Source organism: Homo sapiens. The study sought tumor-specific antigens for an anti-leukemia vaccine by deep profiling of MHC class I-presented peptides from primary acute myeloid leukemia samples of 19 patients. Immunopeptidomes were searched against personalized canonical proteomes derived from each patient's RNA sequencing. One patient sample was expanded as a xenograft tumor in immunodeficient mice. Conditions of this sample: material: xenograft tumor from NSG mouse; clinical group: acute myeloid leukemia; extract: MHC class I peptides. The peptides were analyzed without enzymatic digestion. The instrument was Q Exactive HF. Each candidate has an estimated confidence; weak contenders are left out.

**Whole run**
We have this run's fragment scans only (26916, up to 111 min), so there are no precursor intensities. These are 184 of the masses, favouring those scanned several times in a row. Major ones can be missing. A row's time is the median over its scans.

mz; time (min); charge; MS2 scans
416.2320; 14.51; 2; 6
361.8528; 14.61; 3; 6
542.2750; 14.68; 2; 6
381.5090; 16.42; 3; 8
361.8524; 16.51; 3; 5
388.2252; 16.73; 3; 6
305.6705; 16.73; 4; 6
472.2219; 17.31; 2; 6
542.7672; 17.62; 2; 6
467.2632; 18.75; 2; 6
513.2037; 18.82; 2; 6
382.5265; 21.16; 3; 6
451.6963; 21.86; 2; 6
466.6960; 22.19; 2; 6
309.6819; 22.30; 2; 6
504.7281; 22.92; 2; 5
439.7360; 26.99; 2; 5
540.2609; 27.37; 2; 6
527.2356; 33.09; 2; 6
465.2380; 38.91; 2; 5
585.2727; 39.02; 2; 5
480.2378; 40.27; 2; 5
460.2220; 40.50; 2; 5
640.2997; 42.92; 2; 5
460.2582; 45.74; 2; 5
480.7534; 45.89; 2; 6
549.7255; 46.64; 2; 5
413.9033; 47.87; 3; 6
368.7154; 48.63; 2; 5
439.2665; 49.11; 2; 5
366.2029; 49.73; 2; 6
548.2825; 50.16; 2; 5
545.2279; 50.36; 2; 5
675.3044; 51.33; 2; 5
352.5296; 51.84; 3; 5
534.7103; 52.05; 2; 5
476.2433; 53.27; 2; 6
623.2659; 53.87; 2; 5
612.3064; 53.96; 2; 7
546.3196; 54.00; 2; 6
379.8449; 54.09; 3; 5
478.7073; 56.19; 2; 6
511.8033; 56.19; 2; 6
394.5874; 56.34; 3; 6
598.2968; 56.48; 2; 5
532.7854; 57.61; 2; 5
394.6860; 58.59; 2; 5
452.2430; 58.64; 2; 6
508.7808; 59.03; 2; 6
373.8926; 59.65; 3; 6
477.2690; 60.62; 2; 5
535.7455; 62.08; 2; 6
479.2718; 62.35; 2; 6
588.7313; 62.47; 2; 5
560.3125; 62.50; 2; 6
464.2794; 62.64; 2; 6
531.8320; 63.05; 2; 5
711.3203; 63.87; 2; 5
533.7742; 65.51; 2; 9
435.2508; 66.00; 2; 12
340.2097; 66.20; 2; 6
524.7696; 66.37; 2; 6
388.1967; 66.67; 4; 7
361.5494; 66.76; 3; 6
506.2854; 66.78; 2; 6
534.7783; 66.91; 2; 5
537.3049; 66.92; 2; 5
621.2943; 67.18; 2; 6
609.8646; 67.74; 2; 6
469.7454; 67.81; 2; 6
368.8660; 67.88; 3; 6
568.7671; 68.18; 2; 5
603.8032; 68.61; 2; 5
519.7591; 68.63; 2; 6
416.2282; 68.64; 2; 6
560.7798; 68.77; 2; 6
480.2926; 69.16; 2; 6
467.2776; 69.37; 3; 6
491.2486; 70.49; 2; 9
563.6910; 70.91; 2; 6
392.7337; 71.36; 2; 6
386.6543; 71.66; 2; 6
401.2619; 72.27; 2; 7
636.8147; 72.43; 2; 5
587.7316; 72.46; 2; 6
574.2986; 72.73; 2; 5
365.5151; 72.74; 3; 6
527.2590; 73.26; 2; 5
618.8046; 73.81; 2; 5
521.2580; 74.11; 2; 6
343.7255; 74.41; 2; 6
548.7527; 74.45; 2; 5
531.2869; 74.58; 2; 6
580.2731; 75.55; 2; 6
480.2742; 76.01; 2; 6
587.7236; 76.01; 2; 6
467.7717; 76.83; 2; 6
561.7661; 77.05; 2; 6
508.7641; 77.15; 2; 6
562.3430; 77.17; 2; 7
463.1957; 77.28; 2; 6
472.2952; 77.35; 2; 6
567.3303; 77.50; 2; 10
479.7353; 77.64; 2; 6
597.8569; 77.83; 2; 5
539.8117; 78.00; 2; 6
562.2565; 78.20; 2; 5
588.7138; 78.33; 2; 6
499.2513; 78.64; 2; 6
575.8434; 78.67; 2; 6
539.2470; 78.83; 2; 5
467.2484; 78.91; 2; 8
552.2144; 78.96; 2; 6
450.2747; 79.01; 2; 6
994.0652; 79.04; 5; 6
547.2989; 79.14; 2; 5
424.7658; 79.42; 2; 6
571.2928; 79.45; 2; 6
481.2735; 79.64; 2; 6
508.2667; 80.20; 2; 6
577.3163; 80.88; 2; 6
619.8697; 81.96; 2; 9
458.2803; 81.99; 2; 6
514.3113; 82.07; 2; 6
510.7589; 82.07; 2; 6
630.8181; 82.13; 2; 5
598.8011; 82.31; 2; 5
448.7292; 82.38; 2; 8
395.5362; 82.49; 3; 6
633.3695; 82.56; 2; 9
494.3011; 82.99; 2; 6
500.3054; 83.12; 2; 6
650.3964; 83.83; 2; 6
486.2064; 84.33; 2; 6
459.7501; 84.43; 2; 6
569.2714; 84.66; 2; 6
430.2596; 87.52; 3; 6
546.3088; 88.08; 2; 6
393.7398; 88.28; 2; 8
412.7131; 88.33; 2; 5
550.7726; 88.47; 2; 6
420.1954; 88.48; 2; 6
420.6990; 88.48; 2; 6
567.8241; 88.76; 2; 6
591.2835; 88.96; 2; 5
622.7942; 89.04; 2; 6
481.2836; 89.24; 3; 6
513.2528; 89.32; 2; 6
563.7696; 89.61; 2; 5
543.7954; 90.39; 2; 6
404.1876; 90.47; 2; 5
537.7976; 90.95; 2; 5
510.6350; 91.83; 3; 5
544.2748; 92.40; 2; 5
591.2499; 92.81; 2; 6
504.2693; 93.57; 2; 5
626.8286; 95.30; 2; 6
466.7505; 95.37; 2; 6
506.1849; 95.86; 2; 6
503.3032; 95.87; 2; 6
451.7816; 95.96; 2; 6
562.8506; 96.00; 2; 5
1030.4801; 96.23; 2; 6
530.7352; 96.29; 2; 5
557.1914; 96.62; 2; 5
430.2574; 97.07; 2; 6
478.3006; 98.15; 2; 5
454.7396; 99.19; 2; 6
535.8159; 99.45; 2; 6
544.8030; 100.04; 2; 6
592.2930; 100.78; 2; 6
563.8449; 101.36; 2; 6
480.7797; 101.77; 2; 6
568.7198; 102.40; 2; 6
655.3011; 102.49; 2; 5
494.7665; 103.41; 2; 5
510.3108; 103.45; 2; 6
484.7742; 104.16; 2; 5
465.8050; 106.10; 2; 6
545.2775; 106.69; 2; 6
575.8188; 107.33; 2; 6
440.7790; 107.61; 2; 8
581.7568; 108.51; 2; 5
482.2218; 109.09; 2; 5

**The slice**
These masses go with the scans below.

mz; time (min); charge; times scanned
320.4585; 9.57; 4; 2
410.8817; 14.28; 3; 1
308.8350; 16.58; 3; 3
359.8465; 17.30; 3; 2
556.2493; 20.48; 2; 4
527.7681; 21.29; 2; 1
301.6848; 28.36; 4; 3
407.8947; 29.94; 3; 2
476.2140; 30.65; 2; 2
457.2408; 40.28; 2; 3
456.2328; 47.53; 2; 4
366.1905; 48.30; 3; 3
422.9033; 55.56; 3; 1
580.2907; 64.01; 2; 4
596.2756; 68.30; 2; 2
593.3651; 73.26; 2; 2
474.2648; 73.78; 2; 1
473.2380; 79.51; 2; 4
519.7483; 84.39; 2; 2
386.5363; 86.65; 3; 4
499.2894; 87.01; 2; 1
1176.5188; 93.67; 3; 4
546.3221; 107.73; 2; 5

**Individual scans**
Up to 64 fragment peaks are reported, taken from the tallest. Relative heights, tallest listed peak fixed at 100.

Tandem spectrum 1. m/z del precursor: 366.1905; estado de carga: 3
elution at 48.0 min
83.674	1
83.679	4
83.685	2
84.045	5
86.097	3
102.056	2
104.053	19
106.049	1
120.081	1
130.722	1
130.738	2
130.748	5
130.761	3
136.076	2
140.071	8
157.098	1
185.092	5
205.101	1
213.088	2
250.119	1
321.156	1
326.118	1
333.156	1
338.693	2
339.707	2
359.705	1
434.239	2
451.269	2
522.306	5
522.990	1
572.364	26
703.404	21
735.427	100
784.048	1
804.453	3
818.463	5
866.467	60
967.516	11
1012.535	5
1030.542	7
Possible sequences:
- ETMGRALRY, probability 99%
Fragment assignments: imm E-H2O at 84.045, imm L/I at 86.097, a1 at 102.056, imm M at 104.053, imm Y at 136.076, b2-H2O at 213.088, y2-NH3 at 321.156, y5++ at 339.707, y6-NH3++ at 359.705, y3-NH3 at 434.239, y3 at 451.269, y4 at 522.306, y6 at 735.427, y7 at 866.467, y8 at 967.516

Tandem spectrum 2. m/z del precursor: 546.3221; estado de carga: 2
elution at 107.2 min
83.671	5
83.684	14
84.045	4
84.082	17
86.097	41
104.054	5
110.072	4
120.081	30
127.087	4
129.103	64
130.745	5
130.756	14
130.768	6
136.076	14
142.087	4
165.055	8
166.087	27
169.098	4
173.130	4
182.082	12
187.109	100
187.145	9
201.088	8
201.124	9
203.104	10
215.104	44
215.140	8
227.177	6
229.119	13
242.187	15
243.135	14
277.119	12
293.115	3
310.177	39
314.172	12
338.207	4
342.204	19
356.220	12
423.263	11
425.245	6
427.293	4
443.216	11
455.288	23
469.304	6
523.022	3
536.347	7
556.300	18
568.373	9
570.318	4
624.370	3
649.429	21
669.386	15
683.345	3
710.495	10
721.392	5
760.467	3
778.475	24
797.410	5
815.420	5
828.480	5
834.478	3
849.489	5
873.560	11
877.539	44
Possible sequences:
- DVVELLIKY, probability 99%
Fragment assignments: imm E-H2O at 84.045, imm K-NH3 at 84.082, imm L/I at 86.097, imm Y at 136.076, y1 at 182.082, a2 at 187.109, int(VE-CO) at 201.124, b2 at 215.104, int(EL-CO) at 215.140, int(LL) at 227.177, int(VE) at 229.119, int(IK) at 242.187, int(EL) at 243.135, y2 at 310.177, b3 at 314.172, int(ELL-H2O) at 338.207, int(VEL) at 342.204, int(ELL) at 356.220, y3 at 423.263, b4 at 443.216, int(VELL) at 455.288, int(ELLI) at 469.304, y4 at 536.347, b5 at 556.300, y5 at 649.429, b6 at 669.386, y6-H2O at 760.467, y6 at 778.475, y7 at 877.539

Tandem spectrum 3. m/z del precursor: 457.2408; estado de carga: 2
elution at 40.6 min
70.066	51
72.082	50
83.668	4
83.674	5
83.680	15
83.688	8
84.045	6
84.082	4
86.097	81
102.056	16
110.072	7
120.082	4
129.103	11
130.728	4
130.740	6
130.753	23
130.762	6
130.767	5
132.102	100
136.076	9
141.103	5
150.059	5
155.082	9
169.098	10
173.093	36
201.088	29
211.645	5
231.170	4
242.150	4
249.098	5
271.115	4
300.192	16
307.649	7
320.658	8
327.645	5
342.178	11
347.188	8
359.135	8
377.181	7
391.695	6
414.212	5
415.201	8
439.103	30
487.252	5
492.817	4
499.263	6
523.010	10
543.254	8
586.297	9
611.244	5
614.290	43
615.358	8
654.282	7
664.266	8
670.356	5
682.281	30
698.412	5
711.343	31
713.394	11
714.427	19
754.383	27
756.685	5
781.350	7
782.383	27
Possible sequences:
- AEGREAPAL, probability 99%
Fragment assignments: imm P at 70.066, imm E-H2O at 84.045, imm L/I at 86.097, imm E at 102.056, y1 at 132.102, int(AP-CO) at 141.103, int(AP) at 169.098, a2 at 173.093, b2 at 201.088, y3 at 300.192, b6++ at 307.649, b8++ at 391.695, b4 at 414.212, b5 at 543.254, a6 at 586.297, b6 at 614.290, b7 at 711.343, y7 at 713.394, a8 at 754.383, b8 at 782.383

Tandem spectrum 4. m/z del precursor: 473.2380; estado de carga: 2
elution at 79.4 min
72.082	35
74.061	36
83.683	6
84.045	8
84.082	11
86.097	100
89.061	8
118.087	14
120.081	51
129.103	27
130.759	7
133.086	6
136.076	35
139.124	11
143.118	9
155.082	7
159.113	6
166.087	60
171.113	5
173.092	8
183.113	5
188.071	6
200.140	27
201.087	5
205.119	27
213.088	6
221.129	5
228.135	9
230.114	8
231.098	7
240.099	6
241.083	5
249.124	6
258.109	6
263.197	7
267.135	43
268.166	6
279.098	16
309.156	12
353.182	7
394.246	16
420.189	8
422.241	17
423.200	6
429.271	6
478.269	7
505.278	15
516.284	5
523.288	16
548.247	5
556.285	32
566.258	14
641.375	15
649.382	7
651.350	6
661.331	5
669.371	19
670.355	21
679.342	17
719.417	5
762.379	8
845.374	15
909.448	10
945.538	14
Possible sequences:
- QEPGPGLTF, probability 99%
Fragment assignments: imm T at 74.061, imm E-H2O at 84.045, imm L/I at 86.097, imm F at 120.081, y1 at 166.087, a2 at 230.114, b2-H2O at 240.099, b2-NH3 at 241.083, y2-H2O at 249.124, b2 at 258.109, y2 at 267.135, int(PGL) at 268.166, int(PGPG) at 309.156, int(PGPGL) at 422.241, y5-H2O at 516.284, int(PGPGLT) at 523.288, b6-H2O at 548.247, b6 at 566.258, a7 at 651.350, b7-H2O at 661.331, y7-H2O at 670.355, b7 at 679.342, b8-H2O at 762.379

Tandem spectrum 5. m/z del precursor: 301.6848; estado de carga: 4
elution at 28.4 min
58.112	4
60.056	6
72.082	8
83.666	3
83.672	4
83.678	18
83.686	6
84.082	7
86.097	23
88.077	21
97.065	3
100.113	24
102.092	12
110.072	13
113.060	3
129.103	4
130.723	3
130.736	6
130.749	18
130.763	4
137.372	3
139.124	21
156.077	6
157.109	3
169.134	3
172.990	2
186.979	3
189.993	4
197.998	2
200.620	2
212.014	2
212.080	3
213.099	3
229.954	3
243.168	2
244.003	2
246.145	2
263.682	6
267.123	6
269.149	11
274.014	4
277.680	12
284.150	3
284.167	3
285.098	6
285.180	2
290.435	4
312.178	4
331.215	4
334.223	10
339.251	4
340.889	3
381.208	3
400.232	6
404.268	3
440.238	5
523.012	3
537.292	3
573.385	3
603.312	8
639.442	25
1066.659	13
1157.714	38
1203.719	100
Possible sequences:
- RRIQLPARGH, probability 99%
Fragment assignments: imm L/I at 86.097, imm H at 110.072, y1 at 156.077, b2++ at 157.109, y2 at 213.099, y5++ at 269.149, b4++ at 277.680, b8+++ at 331.215, b5++ at 334.223, y7-NH3++ at 381.208, y4 at 440.238, y5 at 537.292, p at 1203.719

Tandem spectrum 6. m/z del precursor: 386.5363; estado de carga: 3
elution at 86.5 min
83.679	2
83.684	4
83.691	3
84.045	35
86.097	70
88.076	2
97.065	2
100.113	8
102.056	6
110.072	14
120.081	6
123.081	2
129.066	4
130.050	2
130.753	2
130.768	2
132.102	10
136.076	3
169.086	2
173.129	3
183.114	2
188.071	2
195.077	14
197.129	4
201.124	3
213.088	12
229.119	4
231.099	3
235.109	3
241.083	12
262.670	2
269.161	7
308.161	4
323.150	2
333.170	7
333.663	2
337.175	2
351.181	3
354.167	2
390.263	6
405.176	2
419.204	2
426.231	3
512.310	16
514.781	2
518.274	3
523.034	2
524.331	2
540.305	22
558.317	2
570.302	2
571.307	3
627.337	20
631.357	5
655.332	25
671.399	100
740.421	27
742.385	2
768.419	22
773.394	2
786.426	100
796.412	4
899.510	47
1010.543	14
Possible sequences:
- EELDFRVHI, probability 99%
Fragment assignments: imm E-H2O at 84.045, imm L/I at 86.097, a1 at 102.056, imm H at 110.072, imm F at 120.081, y1 at 132.102, int(LD-CO) at 201.124, int(LD) at 229.119, a2 at 231.099, b2-H2O at 241.083, y4++ at 262.670, y2 at 269.161, b3-H2O at 354.167, int(DFR) at 419.204, y8++ at 514.781, int(DFRV) at 518.274, y4 at 524.331, int(FRVH) at 540.305, y5 at 671.399, y6-H2O at 768.419, y6 at 786.426, y7 at 899.510, y8-H2O at 1010.543

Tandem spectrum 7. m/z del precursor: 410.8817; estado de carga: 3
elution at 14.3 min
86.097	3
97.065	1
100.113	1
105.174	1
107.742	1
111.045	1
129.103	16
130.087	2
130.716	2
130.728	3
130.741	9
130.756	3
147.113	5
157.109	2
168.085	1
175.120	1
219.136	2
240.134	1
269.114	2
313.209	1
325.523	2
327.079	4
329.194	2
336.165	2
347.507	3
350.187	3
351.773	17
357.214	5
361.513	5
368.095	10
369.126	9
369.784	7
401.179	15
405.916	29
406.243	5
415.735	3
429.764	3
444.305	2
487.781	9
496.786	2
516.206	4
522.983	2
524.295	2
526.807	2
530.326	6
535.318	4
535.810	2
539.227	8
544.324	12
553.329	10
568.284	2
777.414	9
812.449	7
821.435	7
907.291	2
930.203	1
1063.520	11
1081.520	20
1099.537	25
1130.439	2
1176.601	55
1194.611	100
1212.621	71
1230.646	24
Possible sequences:
- REDDRDRRL, probability 90%
Fragment assignments: imm L/I at 86.097, b3 at 401.179, y6++ at 415.735, y3 at 444.305, b4 at 516.206, y6-H2O at 812.449, b8-H2O at 1081.520, b8 at 1099.537

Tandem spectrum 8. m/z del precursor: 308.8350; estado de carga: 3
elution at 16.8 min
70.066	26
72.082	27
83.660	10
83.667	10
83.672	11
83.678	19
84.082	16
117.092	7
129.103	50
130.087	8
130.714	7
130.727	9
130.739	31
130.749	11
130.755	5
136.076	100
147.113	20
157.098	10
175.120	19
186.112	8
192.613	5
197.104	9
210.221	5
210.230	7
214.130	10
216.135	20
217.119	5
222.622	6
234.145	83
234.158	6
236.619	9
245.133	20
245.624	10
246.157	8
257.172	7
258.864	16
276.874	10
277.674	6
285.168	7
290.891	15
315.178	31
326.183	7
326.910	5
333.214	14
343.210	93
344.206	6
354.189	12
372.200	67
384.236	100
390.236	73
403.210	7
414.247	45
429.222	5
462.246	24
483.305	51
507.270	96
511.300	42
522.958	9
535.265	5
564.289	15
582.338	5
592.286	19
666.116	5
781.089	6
Possible sequences:
- GRASYGVSK, probability 99%
Fragment assignments: imm V at 72.082, imm K-NH3 at 84.082, y1-H2O at 129.103, y1-NH3 at 130.087, imm Y at 136.076, y1 at 147.113, b2-NH3 at 197.104, b2 at 214.130, y2-H2O at 216.135, y2-NH3 at 217.119, y2 at 234.145, a3 at 257.172, b3 at 285.168, int(RAS) at 315.178, y3 at 333.214, a4 at 344.206, b4-H2O at 354.189, b4 at 372.200, y4 at 390.236, a5 at 507.270, b5 at 535.265, a6 at 564.289, b6 at 592.286

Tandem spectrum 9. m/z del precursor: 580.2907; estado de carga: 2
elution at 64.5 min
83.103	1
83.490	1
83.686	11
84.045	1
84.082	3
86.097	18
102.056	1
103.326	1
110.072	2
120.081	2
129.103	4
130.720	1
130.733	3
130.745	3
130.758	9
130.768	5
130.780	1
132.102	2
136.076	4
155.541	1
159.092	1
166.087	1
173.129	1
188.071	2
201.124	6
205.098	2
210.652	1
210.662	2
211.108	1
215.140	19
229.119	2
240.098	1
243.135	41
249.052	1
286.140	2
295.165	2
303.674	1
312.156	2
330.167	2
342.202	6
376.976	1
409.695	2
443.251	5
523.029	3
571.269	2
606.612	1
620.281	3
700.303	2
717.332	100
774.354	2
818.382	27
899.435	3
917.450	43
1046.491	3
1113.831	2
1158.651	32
Possible sequences:
- IEVTPGDRSW, probability 99%
Fragment assignments: imm E-H2O at 84.045, imm L/I at 86.097, imm E at 102.056, imm W at 159.092, int(VT-CO) at 173.129, int(VT) at 201.124, y1 at 205.098, int(EV-H2O) at 211.108, a2 at 215.140, int(EV) at 229.119, b2 at 243.135, int(EVT-H2O) at 312.156, int(EVT) at 330.167, b3 at 342.202, y7++ at 409.695, b4 at 443.251, y5 at 620.281, y6-NH3 at 700.303, y6 at 717.332, y7 at 818.382, y8-H2O at 899.435, y8 at 917.450, y9 at 1046.491

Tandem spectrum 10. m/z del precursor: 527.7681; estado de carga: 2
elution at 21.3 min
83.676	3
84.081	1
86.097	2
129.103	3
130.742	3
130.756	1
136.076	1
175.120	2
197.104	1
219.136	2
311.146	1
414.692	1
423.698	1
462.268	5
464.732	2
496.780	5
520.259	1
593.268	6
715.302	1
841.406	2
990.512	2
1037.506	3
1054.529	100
Possible sequences:
- GRYTDVSTR, probability 90%
Fragment assignments: imm Y at 136.076, y1 at 175.120, b2-NH3 at 197.104, y4 at 462.268, b5 at 593.268, y7 at 841.406, p at 1054.529

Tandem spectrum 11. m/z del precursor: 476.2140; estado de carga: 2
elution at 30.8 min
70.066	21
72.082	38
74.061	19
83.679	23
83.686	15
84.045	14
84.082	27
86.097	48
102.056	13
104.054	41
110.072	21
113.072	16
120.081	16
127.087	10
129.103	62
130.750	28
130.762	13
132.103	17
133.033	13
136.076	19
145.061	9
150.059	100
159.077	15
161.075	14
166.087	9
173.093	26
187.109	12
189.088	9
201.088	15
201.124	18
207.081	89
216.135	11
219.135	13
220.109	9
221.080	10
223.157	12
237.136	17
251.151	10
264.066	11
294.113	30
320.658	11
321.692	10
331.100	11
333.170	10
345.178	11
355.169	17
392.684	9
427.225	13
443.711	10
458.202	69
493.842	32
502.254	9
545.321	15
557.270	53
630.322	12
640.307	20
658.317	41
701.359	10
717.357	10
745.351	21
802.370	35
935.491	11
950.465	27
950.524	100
Possible sequences:
- REGDVTSGM, probability 99%
Fragment assignments: imm V at 72.082, imm T at 74.061, imm E-H2O at 84.045, imm E at 102.056, imm M at 104.054, y1 at 150.059, y2 at 207.081, y3 at 294.113, b6-H2O++ at 320.658, int(VTSG) at 345.178, b8-H2O++ at 392.684, b4 at 458.202, b5 at 557.270, a6 at 630.322, b6-H2O at 640.307, b6 at 658.317, a7 at 717.357, b7 at 745.351, b8 at 802.370

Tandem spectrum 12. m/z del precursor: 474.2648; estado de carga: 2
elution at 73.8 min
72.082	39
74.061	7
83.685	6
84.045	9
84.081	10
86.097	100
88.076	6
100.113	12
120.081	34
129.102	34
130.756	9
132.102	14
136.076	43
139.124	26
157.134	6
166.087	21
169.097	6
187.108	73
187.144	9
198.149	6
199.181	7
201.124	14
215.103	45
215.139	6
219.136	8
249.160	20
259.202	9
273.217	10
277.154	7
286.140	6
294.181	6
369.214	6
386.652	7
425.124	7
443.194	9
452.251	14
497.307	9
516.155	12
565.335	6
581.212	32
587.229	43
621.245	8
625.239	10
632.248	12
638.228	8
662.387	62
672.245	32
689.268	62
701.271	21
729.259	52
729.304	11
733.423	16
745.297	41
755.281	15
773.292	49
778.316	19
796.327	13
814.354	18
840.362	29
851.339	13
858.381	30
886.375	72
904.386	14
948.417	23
Possible sequences:
- DVAPLSAKF, probability 99%
Fragment assignments: imm V at 72.082, imm K-NH3 at 84.081, imm L/I at 86.097, imm F at 120.081, y1 at 166.087, a2 at 187.108, b2 at 215.103, y2-NH3 at 277.154, b3 at 286.140, y2 at 294.181, int(APLS) at 369.214, y4 at 452.251, int(PLSAK) at 497.307, y5 at 565.335, y6 at 662.387, y7 at 733.423

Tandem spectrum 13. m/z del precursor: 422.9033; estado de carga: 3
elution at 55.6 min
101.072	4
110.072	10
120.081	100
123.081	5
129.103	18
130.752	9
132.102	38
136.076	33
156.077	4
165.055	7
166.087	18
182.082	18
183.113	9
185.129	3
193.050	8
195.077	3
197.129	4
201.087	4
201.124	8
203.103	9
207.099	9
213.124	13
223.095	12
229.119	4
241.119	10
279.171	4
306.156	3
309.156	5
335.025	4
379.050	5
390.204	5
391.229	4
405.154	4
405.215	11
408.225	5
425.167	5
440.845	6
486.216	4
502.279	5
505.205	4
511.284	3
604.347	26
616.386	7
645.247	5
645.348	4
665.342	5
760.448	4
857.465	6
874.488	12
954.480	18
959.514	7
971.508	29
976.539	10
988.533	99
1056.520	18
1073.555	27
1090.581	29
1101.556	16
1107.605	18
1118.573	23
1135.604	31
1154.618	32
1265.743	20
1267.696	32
Possible sequences:
- KRFKEANNFL, probability 90%
Fragment assignments: imm F at 120.081, y1 at 132.102, y2 at 279.171, int(FKE) at 405.215, b6 at 760.448, b7-NH3 at 857.465, b7 at 874.488, b8-NH3 at 971.508, b8 at 988.533, a9 at 1107.605, b9-NH3 at 1118.573, b9 at 1135.604

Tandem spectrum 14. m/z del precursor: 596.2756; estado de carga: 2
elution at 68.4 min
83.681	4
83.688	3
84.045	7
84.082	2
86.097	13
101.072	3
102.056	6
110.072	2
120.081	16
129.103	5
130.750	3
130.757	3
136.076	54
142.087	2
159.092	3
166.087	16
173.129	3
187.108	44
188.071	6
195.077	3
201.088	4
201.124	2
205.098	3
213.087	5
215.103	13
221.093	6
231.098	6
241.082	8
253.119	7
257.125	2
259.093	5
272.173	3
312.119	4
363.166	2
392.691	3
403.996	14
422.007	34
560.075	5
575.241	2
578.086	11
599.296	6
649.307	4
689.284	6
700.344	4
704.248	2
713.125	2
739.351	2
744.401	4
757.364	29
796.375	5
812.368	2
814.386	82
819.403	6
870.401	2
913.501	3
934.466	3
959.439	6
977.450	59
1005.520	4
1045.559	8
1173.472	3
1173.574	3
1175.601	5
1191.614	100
Possible sequences:
- DVYGGTNRYF, probability 99%
Fragment assignments: imm F at 120.081, imm Y at 136.076, y1 at 166.087, a2 at 187.108, b2 at 215.103, int(YG) at 221.093, y4 at 599.296, b7-H2O at 689.284, y5 at 700.344, y6-H2O at 739.351, y6 at 757.364, y7-H2O at 796.375, y7 at 814.386, y8-H2O at 959.439, y8 at 977.450

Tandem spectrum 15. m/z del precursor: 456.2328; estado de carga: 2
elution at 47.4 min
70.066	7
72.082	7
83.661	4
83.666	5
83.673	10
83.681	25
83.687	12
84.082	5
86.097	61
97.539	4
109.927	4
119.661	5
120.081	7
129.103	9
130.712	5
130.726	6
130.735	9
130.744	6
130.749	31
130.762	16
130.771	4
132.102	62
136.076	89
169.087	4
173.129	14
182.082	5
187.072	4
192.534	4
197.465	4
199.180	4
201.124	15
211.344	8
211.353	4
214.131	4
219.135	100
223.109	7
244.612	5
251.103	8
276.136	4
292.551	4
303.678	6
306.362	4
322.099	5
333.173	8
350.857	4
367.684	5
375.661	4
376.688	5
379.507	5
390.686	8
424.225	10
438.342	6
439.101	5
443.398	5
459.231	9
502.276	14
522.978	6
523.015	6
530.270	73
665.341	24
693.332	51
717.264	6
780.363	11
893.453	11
Possible sequences:
- NRTSAYSL, probability 35%
- GRSGTAYSL, probability 25%
- something unlisted, probability 40%
The evidence is split between these peptides.
Fragment assignments, assuming the first: imm L/I at 86.097, y1 at 132.102, imm Y at 136.076, y2-H2O at 201.124, y2 at 219.135, int(YS-CO) at 223.109, int(YS) at 251.103, b7++ at 390.686, b4 at 459.231, a5 at 502.276, b5 at 530.270, a6 at 665.341, b6 at 693.332, b7 at 780.363

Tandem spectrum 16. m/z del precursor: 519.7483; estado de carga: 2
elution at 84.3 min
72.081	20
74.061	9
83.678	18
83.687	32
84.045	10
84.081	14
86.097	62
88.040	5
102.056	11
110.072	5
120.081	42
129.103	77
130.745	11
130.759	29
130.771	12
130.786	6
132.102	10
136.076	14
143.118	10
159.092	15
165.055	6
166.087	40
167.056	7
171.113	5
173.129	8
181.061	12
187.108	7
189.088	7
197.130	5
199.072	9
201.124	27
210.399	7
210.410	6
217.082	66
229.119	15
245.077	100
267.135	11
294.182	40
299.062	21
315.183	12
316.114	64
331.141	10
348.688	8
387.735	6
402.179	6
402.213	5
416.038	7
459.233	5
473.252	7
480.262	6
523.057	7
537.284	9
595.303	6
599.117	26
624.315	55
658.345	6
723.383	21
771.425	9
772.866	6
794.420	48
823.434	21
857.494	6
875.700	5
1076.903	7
Possible sequences:
- DEAVSGWKF, probability 99%
Fragment assignments: imm V at 72.081, imm E-H2O at 84.045, imm K-NH3 at 84.081, a1 at 88.040, imm E at 102.056, imm F at 120.081, int(AV-CO) at 143.118, imm W at 159.092, y1 at 166.087, int(AV) at 171.113, int(VS) at 187.108, a2 at 217.082, b2 at 245.077, y2 at 294.182, int(WK) at 315.183, b3 at 316.114, int(SGW) at 331.141, int(SGWK) at 459.233, y3 at 480.262, y4 at 537.284, y5 at 624.315, y6 at 723.383, y7 at 794.420

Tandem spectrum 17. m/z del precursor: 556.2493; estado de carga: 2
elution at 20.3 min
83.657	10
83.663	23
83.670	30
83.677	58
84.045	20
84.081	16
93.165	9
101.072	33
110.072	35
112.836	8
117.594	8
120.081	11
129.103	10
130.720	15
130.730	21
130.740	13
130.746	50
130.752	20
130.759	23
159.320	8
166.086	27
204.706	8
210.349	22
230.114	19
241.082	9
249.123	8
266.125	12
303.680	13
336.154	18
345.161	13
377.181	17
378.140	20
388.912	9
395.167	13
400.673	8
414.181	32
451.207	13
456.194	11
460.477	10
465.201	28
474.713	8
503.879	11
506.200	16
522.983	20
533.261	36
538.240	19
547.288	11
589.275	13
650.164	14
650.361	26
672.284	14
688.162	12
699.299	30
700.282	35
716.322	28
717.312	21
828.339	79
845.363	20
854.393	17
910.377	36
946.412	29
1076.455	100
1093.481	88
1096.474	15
Possible sequences:
- QEHQGHQTF, probability 99%
Fragment assignments: imm E-H2O at 84.045, a1 at 101.072, imm H at 110.072, imm F at 120.081, y1 at 166.086, a2 at 230.114, b2-NH3 at 241.082, y2-H2O at 249.123, y3-H2O at 377.181, b3-NH3 at 378.140, b3 at 395.167, b7-H2O++ at 414.181, int(QGHQ) at 451.207, b8-NH3++ at 465.201, b4-NH3 at 506.200, y5 at 589.275, b6-H2O at 699.299, b6-NH3 at 700.282, b6 at 717.312, b7-NH3 at 828.339, b7 at 845.363, y7 at 854.393, b8 at 946.412

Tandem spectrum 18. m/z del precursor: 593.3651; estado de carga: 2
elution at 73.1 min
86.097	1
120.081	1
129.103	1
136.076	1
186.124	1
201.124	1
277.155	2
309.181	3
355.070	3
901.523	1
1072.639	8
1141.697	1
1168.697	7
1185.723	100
Possible sequences:
- KRINWRTVL, probability 60%
- something unlisted, probability 40%
Fragment assignments: imm L/I at 86.097, y7 at 901.523, p at 1185.723

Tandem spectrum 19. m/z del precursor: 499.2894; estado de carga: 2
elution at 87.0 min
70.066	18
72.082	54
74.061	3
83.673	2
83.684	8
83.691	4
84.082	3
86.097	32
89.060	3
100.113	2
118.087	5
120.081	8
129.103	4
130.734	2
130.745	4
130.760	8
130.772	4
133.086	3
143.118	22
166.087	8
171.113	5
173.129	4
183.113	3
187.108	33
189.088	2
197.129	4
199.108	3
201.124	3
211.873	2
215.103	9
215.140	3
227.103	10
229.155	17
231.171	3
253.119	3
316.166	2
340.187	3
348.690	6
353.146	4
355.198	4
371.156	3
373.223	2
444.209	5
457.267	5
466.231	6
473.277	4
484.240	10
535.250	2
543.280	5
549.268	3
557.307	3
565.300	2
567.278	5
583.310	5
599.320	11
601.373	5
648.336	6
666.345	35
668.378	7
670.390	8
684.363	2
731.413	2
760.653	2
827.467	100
Possible sequences:
- GLPEKPFPL, probability 40%
- something unlisted, probability 60%
Fragment assignments: imm P at 70.066, imm K-NH3 at 84.082, imm L/I at 86.097, imm F at 120.081, a2 at 143.118, b2 at 171.113, y2 at 229.155, int(LPE) at 340.187, int(PEK) at 355.198, int(KPF) at 373.223, y4 at 473.277, int(PEKPF) at 599.320, y5 at 601.373, y7 at 827.467

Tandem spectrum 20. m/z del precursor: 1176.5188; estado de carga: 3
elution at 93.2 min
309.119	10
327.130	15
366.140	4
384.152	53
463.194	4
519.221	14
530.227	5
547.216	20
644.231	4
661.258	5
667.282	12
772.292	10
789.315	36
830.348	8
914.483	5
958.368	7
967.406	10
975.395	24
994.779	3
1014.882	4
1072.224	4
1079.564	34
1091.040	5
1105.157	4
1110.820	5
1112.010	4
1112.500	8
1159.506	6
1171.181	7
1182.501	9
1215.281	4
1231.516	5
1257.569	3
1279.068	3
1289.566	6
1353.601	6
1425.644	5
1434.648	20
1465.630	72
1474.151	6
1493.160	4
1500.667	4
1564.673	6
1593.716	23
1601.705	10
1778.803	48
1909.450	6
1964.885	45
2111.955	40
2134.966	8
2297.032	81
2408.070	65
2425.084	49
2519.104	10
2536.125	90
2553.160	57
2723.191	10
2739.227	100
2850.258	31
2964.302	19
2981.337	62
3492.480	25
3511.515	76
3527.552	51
Possible sequences: unassigned

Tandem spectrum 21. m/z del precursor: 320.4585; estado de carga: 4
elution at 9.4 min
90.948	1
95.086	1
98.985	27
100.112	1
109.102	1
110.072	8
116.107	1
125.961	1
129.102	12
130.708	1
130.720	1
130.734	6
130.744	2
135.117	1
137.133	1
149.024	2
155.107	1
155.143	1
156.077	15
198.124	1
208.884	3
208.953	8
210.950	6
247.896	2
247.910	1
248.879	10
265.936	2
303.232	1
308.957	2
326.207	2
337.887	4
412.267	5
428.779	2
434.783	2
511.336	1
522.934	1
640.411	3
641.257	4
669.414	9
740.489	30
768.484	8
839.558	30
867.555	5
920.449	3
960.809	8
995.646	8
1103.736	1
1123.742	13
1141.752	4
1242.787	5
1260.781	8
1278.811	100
Possible sequences:
- RRVKEVVKKH, probability 95%
Fragment assignments: imm H at 110.072, y1 at 156.077, y3-NH3++ at 198.124, b5-H2O++ at 326.207, y3 at 412.267, y4 at 511.336, b5 at 669.414, a6 at 740.489, b6 at 768.484, a7 at 839.558, b7 at 867.555, b8 at 995.646, b9 at 1123.742, p at 1278.811

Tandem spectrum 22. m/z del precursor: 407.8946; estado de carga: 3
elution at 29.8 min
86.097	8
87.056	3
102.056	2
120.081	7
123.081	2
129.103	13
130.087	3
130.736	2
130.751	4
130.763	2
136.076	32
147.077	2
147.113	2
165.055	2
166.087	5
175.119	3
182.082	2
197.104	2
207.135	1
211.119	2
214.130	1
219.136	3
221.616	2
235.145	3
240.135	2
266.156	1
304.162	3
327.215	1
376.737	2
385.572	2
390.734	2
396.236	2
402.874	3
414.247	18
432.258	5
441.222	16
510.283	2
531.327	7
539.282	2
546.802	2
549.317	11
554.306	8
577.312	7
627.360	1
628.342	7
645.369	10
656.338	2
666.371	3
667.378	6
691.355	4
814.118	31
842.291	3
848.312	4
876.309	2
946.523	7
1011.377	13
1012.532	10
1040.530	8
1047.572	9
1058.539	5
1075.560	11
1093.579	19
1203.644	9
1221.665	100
Possible sequences:
- GRLSYNVREK, probability 99%
Fragment assignments: imm L/I at 86.097, imm N at 87.056, imm E at 102.056, y1-H2O at 129.103, y1-NH3 at 130.087, imm Y at 136.076, y1 at 147.113, b2-NH3 at 197.104, b2 at 214.130, b3 at 327.215, b4-H2O at 396.236, b4 at 414.247, y3 at 432.258, y4 at 531.327, a5 at 549.317, b5 at 577.312, y5-H2O at 627.360, y5-NH3 at 628.342, y5 at 645.369, b6 at 691.355, b8 at 946.523, a9 at 1047.572, b9-NH3 at 1058.539, b9 at 1075.560

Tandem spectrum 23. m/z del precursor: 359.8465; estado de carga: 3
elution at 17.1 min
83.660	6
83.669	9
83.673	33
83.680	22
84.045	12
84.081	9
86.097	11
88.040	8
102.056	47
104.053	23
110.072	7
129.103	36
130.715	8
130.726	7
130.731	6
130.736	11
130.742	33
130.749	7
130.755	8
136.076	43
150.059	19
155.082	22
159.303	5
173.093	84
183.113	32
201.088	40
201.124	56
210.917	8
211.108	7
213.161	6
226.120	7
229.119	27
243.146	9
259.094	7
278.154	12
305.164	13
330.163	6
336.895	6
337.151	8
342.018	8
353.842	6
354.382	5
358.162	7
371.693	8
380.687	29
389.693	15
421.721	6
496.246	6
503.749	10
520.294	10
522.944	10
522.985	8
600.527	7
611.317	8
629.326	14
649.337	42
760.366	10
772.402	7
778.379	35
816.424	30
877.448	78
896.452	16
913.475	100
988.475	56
Possible sequences:
- AEVEENKKM, probability 99%
Fragment assignments: imm E-H2O at 84.045, imm K-NH3 at 84.081, imm E at 102.056, imm M at 104.053, y1 at 150.059, a2 at 173.093, b2 at 201.088, y2 at 278.154, p-H2O+++ at 353.842, int(EVE) at 358.162, y6-H2O++ at 380.687, y6++ at 389.693, y8++ at 503.749, y4 at 520.294, y5 at 649.337, y6-H2O at 760.366, y6 at 778.379, y7 at 877.448, y8-H2O at 988.475

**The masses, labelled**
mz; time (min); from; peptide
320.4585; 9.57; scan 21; RRVKEVVKKH
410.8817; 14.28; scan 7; REDDRDRRL
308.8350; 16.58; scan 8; GRASYGVSK
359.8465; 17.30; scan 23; AEVEENKKM
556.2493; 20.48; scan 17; QEHQGHQTF
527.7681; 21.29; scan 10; GRYTDVSTR
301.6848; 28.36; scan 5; RRIQLPARGH
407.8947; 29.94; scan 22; GRLSYNVREK
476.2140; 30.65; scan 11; REGDVTSGM
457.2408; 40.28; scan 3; AEGREAPAL
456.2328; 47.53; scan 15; NRTSAYSL (only a guess)
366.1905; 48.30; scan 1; ETMGRALRY
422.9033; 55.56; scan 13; KRFKEANNFL
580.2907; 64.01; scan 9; IEVTPGDRSW
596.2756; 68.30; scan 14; DVYGGTNRYF
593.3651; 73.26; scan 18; KRINWRTVL (uncertain)
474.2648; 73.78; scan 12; DVAPLSAKF
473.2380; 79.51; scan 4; QEPGPGLTF
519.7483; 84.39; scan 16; DEAVSGWKF
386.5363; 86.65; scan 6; EELDFRVHI
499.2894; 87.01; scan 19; GLPEKPFPL (only a guess)
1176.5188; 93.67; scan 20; unknown
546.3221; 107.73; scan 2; DVVELLIKY